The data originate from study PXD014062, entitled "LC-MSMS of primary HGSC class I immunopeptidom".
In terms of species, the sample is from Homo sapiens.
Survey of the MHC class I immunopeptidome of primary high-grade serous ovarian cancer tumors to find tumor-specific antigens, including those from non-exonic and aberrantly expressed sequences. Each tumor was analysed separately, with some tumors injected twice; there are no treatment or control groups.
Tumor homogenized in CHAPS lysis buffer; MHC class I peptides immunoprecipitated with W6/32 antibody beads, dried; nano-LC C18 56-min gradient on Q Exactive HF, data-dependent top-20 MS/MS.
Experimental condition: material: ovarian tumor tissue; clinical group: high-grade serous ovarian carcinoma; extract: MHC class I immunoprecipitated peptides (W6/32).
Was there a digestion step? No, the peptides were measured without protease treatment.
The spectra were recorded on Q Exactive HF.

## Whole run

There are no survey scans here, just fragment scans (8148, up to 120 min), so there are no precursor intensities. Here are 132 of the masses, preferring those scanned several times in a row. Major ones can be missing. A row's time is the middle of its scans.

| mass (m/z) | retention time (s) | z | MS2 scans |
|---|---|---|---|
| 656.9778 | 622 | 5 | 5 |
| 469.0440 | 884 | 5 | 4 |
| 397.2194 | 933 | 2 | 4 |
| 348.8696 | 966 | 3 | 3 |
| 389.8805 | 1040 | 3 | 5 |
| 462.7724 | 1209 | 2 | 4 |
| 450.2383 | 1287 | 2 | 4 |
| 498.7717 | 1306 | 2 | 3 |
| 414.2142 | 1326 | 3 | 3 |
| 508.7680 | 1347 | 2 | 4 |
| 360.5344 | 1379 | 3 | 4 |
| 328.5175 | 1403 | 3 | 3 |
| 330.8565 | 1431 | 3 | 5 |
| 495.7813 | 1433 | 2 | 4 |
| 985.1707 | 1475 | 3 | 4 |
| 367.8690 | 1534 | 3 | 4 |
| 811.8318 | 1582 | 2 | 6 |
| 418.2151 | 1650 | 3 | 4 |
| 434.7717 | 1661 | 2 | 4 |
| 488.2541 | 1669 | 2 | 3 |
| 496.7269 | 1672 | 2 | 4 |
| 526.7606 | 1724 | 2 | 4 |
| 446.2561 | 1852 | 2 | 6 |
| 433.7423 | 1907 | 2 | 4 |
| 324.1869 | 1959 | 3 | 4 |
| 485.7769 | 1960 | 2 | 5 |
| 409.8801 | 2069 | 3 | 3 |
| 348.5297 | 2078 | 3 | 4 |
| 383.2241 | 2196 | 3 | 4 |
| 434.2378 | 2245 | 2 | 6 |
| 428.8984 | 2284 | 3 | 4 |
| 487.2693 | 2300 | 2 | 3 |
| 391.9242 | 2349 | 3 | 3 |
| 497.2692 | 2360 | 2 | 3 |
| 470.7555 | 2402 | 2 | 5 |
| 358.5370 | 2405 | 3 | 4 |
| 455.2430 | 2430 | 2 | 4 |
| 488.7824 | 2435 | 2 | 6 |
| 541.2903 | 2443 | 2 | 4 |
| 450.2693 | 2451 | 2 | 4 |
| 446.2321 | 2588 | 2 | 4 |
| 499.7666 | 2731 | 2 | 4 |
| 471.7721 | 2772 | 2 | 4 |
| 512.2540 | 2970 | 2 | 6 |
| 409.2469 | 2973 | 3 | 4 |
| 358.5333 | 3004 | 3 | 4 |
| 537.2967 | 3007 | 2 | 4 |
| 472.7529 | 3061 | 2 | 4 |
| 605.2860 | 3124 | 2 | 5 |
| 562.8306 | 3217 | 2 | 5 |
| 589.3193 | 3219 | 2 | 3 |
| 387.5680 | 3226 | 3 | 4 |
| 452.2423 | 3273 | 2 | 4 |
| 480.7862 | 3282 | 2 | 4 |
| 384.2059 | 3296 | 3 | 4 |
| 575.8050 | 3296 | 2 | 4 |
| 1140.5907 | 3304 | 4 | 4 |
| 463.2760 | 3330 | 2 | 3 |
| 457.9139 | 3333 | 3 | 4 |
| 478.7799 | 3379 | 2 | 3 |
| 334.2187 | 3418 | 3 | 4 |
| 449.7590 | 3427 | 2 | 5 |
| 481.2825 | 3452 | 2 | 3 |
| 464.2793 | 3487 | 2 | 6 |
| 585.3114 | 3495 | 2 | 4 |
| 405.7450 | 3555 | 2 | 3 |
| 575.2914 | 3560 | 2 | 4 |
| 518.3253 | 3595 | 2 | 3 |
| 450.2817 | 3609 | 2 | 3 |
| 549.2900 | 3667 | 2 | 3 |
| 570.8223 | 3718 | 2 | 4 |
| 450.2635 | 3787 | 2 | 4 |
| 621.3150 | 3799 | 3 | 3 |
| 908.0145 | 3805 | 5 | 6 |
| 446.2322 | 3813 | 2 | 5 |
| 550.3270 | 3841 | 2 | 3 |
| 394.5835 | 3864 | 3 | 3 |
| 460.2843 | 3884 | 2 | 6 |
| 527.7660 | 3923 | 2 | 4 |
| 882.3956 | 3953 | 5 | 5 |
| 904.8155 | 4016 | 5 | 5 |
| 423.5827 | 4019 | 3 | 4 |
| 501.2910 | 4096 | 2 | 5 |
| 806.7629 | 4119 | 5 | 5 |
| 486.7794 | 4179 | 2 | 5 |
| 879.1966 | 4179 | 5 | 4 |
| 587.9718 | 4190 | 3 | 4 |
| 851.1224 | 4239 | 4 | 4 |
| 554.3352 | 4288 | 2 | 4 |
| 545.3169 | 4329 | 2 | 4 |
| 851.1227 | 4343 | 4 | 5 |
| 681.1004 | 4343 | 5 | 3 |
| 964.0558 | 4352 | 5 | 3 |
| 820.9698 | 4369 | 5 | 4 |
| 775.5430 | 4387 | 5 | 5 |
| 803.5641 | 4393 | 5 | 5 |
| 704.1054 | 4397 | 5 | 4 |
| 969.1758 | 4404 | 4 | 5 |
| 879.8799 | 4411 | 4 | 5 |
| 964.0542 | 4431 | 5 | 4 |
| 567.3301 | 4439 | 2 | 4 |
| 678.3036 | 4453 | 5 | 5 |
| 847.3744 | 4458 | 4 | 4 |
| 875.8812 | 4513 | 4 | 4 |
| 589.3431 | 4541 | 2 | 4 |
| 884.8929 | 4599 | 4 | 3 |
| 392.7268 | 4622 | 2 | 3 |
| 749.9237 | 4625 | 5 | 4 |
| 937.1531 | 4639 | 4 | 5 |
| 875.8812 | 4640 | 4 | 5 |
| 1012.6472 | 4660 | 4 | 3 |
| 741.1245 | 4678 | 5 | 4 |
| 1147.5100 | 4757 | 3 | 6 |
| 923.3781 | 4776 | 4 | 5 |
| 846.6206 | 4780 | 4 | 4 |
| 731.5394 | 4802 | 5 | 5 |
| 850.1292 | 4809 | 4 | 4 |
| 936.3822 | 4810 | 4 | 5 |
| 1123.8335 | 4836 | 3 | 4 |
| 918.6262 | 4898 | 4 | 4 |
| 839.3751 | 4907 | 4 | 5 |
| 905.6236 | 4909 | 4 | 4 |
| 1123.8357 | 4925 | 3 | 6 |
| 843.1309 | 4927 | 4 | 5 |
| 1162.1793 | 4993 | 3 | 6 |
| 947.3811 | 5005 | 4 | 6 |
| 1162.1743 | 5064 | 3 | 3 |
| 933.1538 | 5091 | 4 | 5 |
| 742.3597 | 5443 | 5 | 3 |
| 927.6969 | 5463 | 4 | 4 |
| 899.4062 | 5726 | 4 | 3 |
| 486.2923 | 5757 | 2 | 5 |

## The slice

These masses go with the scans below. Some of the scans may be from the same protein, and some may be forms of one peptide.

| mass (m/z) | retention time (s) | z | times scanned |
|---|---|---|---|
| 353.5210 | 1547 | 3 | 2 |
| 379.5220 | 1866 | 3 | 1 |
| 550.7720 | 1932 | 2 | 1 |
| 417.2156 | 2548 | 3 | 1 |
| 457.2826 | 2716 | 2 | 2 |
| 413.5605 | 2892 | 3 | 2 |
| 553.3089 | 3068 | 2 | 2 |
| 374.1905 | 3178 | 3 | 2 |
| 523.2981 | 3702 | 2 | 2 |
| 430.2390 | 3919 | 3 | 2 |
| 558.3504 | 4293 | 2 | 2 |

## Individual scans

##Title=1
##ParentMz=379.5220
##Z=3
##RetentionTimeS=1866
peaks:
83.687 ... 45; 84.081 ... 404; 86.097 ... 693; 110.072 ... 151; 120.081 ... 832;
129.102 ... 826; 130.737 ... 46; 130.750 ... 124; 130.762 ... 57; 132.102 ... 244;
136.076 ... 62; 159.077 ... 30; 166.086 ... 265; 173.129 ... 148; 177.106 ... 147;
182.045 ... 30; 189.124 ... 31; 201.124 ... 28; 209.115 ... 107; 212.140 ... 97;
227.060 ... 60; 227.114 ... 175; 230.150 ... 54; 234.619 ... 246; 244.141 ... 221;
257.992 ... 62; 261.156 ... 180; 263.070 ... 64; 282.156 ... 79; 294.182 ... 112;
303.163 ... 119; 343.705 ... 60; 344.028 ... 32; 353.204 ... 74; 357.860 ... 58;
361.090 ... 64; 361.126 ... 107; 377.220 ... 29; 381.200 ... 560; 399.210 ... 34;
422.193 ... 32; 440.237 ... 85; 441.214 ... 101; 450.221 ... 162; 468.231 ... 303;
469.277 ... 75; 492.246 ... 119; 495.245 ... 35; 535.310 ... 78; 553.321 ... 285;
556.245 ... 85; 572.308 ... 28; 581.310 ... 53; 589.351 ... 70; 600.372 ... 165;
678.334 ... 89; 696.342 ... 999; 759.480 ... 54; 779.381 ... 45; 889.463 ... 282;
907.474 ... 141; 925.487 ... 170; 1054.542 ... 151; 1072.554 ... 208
Identified fragments: [(166.086, "y1 +F"), (294.182, "y2 +K"), (441.214, "y3 +M(ox)"), (556.245, "y4 +D"), (244.141, "b2 +SR"), (381.200, "b3 +H"), (468.231, "b4 +S"), (234.619, "b4 2+"), (581.310, "b5 +L"), (696.342, "b6 +D"), (422.193, "b7 2+ +M(ox)"), (377.220, "y3-CH4SO"), (492.246, "y4-CH4SO"), (227.114, "b2-NH3"), (450.221, "b4-H2O"), (282.156, "b5-H2O 2+"), (678.334, "b6-H2O"), (779.381, "b7-CH4SO"), (907.474, "b8-CH4SO"), (353.204, "a3"), (440.237, "a4"), (553.321, "a5"), (173.129, "internal SL-CO"), (201.124, "internal SL"), (263.070, "internal DM(ox)"), (84.081, "Imm-K-NH3"), (86.097, "Imm-L/I"), (110.072, "Imm-H"), (120.081, "Imm-F")]
Best candidate: SRHSLDM(ox)KF
Match probability: 99%
Source protein: Hypoxia-inducible factor 1-alpha (HIF1A, Q16665) (or a close relative)

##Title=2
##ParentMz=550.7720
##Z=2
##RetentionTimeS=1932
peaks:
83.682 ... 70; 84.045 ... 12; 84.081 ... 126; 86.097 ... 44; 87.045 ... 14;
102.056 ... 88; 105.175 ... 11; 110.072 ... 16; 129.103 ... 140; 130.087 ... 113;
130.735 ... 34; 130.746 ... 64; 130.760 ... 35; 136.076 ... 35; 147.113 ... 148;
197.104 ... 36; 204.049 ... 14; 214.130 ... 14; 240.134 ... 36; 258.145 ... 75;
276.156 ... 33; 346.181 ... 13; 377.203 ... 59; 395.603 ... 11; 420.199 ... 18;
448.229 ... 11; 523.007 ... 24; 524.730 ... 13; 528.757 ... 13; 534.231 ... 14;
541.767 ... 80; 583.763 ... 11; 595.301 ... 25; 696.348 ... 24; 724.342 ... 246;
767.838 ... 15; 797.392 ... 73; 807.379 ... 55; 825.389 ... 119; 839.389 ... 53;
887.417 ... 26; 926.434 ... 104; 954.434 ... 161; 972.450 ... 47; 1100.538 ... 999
Identified fragments: [(147.113, "y1 +K"), (276.156, "y2 +E"), (377.203, "y3 +T"), (887.417, "y7"), (214.130, "b2 +GR"), (448.229, "b4 +AY"), (595.301, "b5 +F"), (724.342, "b6 +E"), (825.389, "b7 +T"), (954.434, "b8 +E"), (129.103, "y1-H2O"), (130.087, "y1-NH3"), (258.145, "y2-H2O"), (197.104, "b2-NH3"), (807.379, "b7-H2O"), (696.348, "a6"), (797.392, "a7"), (926.434, "a8"), (541.767, "precursor-H2O 2+"), (1100.538, "precursor"), (84.045, "Imm-E-H2O"), (84.081, "Imm-K-NH3"), (102.056, "Imm-E"), (136.076, "Imm-Y")]
Best candidate: GRAYFETEK
Match probability: 99%
Source protein: Eukaryotic peptide chain release factor GTP-binding subunit ERF3A (GSPT1, P15170)

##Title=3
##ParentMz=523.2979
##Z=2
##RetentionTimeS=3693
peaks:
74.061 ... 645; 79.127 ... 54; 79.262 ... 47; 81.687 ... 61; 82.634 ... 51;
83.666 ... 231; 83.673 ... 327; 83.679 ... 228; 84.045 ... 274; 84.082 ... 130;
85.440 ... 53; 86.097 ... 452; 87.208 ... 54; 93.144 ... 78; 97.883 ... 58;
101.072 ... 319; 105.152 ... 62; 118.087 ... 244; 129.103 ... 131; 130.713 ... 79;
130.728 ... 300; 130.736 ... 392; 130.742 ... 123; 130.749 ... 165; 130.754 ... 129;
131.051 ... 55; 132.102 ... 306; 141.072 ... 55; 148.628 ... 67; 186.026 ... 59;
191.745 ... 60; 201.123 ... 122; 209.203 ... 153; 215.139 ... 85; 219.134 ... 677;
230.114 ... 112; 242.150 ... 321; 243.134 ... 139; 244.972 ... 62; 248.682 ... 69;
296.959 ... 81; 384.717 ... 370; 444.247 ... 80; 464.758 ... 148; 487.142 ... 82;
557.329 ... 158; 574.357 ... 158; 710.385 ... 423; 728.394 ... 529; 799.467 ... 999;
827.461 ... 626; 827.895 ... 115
Identified fragments: nothing assigned
Best candidate: unassigned

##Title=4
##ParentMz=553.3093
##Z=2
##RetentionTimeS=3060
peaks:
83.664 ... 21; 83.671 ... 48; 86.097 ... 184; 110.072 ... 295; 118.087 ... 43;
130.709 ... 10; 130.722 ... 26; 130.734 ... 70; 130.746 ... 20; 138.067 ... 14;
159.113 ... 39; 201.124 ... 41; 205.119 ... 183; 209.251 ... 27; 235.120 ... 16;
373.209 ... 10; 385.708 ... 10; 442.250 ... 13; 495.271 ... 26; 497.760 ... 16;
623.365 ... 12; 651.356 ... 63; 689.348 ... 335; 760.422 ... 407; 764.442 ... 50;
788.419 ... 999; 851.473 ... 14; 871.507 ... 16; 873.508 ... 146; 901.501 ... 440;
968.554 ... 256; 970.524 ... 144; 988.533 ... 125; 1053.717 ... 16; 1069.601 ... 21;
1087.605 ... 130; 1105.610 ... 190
Identified fragments: [(118.087, "y1 +V"), (205.119, "y2 +S"), (871.507, "y8"), (968.554, "y9 +P"), (235.120, "b2 +HP"), (689.348, "b6"), (788.419, "b7 +V"), (901.501, "b8 +L"), (988.533, "b9 +S"), (373.209, "b3-H2O"), (385.708, "b7-H2O 2+"), (442.250, "b8-H2O 2+"), (970.524, "b9-H2O"), (760.422, "a7"), (873.508, "a8"), (1105.610, "precursor"), (201.124, "internal LS"), (651.356, "internal PRSPNV"), (86.097, "Imm-L/I"), (110.072, "Imm-H")]
Best candidate: HPRSPNVLSV
Match probability: 99%
Source protein: Hypoxia-inducible factor 1-alpha (HIF1A, Q16665)

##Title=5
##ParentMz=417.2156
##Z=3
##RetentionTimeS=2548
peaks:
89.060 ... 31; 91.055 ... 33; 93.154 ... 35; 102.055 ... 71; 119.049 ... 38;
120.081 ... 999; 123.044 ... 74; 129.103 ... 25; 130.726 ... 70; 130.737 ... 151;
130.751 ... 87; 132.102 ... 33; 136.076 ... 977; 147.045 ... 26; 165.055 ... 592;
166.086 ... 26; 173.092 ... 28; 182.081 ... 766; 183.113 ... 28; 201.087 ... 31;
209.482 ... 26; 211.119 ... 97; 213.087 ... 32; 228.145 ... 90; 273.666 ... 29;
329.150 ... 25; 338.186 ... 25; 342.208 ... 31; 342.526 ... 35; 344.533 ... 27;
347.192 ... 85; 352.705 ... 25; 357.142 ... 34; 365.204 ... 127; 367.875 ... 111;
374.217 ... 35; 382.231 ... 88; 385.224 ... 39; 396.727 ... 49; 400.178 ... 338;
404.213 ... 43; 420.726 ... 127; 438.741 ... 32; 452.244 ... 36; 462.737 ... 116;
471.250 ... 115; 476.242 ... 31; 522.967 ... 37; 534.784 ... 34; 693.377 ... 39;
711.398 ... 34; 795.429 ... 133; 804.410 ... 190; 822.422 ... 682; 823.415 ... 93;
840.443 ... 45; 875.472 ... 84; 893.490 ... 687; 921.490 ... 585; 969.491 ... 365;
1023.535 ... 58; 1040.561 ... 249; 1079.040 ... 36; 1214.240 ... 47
Identified fragments: [(182.081, "y1 +Y"), (329.150, "y2 +F"), (228.145, "b2 +AR"), (365.204, "b3 +H"), (693.377, "b6 +KAE"), (347.192, "b6 2+"), (822.422, "b7 +E"), (921.490, "b8 +V"), (534.784, "b9 2+ +F"), (211.119, "b2-NH3"), (273.666, "b5-H2O 2+"), (338.186, "b6-H2O 2+"), (804.410, "b7-H2O"), (452.244, "b8-H2O 2+"), (893.490, "a8"), (173.092, "internal AE-CO"), (201.087, "internal AE"), (102.055, "Imm-E"), (120.081, "Imm-F"), (136.076, "Imm-Y")]
Best candidate: ARHKAEEVFY
Match probability: 99%
Source protein: Serine/threonine-protein kinase Sgk1 (SGK1, O00141)

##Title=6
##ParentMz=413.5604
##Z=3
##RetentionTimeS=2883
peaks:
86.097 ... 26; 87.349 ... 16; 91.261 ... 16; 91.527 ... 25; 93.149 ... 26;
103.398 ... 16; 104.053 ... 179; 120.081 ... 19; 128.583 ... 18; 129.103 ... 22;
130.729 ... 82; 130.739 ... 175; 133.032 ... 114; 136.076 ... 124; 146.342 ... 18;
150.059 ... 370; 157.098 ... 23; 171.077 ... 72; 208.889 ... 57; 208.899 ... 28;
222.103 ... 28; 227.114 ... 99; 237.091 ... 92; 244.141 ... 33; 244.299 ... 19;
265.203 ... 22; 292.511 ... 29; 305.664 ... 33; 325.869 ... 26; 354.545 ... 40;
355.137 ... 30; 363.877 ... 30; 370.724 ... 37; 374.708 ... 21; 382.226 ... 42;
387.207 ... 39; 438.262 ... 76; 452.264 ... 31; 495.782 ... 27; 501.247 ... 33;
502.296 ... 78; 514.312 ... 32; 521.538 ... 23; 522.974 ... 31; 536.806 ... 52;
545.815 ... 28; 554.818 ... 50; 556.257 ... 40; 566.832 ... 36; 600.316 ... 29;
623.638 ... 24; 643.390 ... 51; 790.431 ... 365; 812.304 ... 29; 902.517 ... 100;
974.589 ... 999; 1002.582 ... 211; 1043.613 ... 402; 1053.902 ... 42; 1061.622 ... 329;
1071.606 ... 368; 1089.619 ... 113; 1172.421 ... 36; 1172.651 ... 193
Identified fragments: [(150.059, "y1 +M"), (237.091, "y2 +S"), (244.141, "b2 +SR"), (790.431, "b6"), (452.264, "b7 2+ +I"), (1002.582, "b8 +V"), (1089.619, "b9 +S"), (227.114, "b2-NH3"), (387.207, "b6-NH3 2+"), (1071.606, "b9-H2O"), (536.806, "b9-NH3 2+"), (974.589, "a8"), (1061.622, "a9"), (86.097, "Imm-L/I"), (104.053, "Imm-M"), (120.081, "Imm-F")]
Best candidate: SRFKDRIVSM
Match probability: 99%
Source protein: Cohesin subunit SA-2 (STAG2, Q8N3U4)

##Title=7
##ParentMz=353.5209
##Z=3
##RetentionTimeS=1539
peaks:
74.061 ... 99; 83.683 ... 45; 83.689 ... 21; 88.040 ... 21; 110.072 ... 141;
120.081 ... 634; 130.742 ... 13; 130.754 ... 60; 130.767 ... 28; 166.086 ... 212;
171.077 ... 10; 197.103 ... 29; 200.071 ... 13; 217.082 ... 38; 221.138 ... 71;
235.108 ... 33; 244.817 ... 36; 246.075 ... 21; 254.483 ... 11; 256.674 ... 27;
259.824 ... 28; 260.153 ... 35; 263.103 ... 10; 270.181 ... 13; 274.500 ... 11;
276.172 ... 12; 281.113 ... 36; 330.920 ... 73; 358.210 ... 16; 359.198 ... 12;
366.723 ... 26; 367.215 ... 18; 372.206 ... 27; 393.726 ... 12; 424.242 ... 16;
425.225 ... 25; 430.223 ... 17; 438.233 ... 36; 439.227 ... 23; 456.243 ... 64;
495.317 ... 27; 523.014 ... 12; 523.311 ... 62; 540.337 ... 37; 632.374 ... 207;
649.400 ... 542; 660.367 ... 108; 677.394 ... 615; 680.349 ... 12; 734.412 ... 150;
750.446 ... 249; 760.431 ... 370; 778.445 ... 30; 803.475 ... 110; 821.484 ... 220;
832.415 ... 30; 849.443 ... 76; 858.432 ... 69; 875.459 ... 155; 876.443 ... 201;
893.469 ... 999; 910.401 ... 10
Identified fragments: [(166.086, "y1 +F"), (281.113, "y2 +D"), (221.138, "b4 2+"), (540.337, "b5 +V"), (677.394, "b6 +H"), (778.445, "b7 +T"), (893.469, "b8 +D"), (263.103, "y2-H2O"), (197.103, "b2-NH3"), (424.242, "b4-NH3"), (523.311, "b5-NH3"), (660.367, "b6-NH3"), (760.431, "b7-H2O"), (875.459, "b8-H2O"), (876.443, "b8-NH3"), (438.233, "b8-H2O 2+"), (649.400, "a6"), (750.446, "a7"), (217.082, "internal TD"), (74.061, "Imm-T"), (88.040, "Imm-D"), (110.072, "Imm-H"), (120.081, "Imm-F")]
Best candidate: GRARVHTDF
Match probability: 99%
Source protein: SAM domain-containing protein SAMSN-1 (SAMSN1, Q9NSI8) (or a close relative)

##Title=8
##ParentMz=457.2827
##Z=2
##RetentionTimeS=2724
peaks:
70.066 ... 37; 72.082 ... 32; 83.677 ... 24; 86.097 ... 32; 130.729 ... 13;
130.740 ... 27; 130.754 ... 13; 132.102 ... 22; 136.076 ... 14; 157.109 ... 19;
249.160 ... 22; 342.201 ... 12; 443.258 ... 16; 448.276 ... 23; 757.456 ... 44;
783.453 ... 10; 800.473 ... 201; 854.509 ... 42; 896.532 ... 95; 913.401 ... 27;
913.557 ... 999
Identified fragments: nothing assigned
Best candidate: no peptide assigned

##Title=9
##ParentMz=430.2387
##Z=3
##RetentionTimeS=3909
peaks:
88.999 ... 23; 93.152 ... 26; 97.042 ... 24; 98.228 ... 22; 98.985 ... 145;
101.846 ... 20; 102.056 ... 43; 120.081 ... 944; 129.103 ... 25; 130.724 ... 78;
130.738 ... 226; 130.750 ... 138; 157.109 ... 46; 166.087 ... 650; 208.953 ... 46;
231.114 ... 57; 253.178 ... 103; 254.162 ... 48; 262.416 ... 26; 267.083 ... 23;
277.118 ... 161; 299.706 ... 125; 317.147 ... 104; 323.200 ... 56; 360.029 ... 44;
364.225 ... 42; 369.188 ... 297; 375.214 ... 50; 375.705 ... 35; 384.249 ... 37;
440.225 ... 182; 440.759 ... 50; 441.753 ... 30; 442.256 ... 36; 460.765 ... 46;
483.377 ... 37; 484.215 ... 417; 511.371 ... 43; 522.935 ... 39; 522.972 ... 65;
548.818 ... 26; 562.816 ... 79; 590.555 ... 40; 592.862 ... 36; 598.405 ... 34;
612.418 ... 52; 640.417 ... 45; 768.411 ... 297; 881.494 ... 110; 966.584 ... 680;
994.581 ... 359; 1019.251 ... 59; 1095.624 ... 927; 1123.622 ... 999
Identified fragments: [(166.087, "y1 +F"), (460.765, "y7 2+"), (254.162, "b2 +RP"), (369.188, "b3 +D"), (484.215, "b4 +D"), (768.411, "b6 +KR"), (881.494, "b7 +I"), (994.581, "b8 +L"), (1123.622, "b9 +E"), (277.118, "y2-H2O"), (375.705, "b6-H2O 2+"), (966.584, "a8"), (1095.624, "a9"), (511.371, "internal KRIL"), (102.056, "Imm-E"), (120.081, "Imm-F")]
Best candidate: RPDDKRILEF
Match probability: 99%
Source protein: Protein O-GlcNAcase (OGA, O60502)

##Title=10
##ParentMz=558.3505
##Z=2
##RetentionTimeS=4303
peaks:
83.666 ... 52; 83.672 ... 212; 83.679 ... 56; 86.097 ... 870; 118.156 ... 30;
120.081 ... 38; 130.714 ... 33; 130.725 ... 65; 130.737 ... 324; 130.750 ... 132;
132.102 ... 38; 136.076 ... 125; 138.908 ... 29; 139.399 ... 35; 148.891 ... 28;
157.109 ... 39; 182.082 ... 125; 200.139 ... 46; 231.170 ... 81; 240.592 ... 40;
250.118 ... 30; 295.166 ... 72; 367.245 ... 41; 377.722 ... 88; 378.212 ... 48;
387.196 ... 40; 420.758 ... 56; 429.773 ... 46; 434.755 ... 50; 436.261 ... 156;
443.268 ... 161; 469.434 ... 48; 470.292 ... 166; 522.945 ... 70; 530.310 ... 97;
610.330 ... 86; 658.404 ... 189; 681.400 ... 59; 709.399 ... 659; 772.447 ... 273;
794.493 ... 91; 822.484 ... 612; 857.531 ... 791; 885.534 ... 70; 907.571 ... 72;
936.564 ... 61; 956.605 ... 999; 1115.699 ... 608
Identified fragments: [(132.102, "y1 +L"), (231.170, "y2 +V"), (367.245, "b3 +RPL"), (530.310, "b4 +Y"), (658.404, "b5 +K"), (772.447, "b6 +N"), (885.534, "b7 +I"), (443.268, "b7 2+"), (377.722, "b6-H2O 2+"), (378.212, "b6-NH3 2+"), (434.755, "b7-NH3 2+"), (857.531, "a7"), (1115.699, "precursor"), (86.097, "Imm-L/I"), (136.076, "Imm-Y")]
Best candidate: RPLYKNIVL
Match probability: 99%
Source protein: Actin-related protein 3 (ACTR3, P61158)

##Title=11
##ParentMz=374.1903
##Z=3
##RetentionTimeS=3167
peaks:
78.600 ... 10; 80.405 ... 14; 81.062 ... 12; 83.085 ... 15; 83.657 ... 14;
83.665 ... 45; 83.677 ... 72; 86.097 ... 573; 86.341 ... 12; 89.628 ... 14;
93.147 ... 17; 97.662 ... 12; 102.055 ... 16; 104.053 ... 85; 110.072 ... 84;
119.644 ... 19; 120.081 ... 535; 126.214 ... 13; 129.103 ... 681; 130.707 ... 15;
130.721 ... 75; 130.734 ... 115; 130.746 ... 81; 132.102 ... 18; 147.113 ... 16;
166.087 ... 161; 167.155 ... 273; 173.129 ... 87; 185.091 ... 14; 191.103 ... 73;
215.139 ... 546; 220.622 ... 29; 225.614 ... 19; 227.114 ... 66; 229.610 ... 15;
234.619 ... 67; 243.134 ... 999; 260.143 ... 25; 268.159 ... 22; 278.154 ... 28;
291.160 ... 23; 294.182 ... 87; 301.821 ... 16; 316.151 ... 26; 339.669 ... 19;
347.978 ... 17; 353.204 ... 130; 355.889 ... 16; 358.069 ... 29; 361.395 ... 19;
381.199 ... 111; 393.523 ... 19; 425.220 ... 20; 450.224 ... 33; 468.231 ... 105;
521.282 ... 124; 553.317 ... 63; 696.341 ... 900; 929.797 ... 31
Relative to scan 1, the neutral mass is about 16.00 Da lighter. The peaks in common include scan 1's b3, b4, b4 2+, b6, y1 and y2. Moved by the same mass: that scan's y3 to 425.220.
Identified fragments: [(166.087, "y1 +F"), (294.182, "y2 +K"), (425.220, "y3 +M"), (381.199, "b3 +SRH"), (191.103, "b3 2+"), (468.231, "b4 +S"), (234.619, "b4 2+"), (291.160, "b5 2+ +L"), (696.341, "b6 +D"), (227.114, "b2-NH3"), (450.224, "b4-H2O"), (225.614, "b4-H2O 2+"), (339.669, "b6-H2O 2+"), (353.204, "a3"), (260.143, "internal MK"), (316.151, "internal SLD"), (86.097, "Imm-L/I"), (104.053, "Imm-M"), (110.072, "Imm-H"), (120.081, "Imm-F")]
Best candidate: SRHSLDMKF
Match probability: 99%
Source protein: Hypoxia-inducible factor 1-alpha (HIF1A, Q16665) (or a close relative)

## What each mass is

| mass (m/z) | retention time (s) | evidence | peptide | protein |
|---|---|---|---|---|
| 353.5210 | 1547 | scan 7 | GRARVHTDF | SAMSN1 (or a close relative) |
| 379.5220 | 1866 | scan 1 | SRHSLDM(ox)KF | HIF1A (or a close relative) |
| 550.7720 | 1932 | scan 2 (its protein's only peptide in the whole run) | GRAYFETEK | GSPT1 (rests on one peptide) |
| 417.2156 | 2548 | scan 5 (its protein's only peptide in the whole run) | ARHKAEEVFY | SGK1 (rests on one peptide) |
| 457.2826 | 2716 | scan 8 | no label | - |
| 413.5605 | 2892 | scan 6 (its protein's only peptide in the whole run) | SRFKDRIVSM | STAG2 (rests on one peptide) |
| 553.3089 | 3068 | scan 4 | HPRSPNVLSV | HIF1A |
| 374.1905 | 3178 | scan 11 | SRHSLDMKF | HIF1A (or a close relative) |
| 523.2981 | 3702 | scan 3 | no label | - |
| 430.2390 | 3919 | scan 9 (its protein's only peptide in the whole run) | RPDDKRILEF | OGA (rests on one peptide) |
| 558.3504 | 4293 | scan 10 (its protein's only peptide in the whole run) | RPLYKNIVL | ACTR3 (rests on one peptide) |

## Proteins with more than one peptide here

- Scans 1, 4 and 11: 2 peptides of Hypoxia-inducible factor 1-alpha (HIF1A, Q16665). These scans cover residues 244-252 and 684-693 of its 826 residues. 1 of the peptides could also come from a close relative.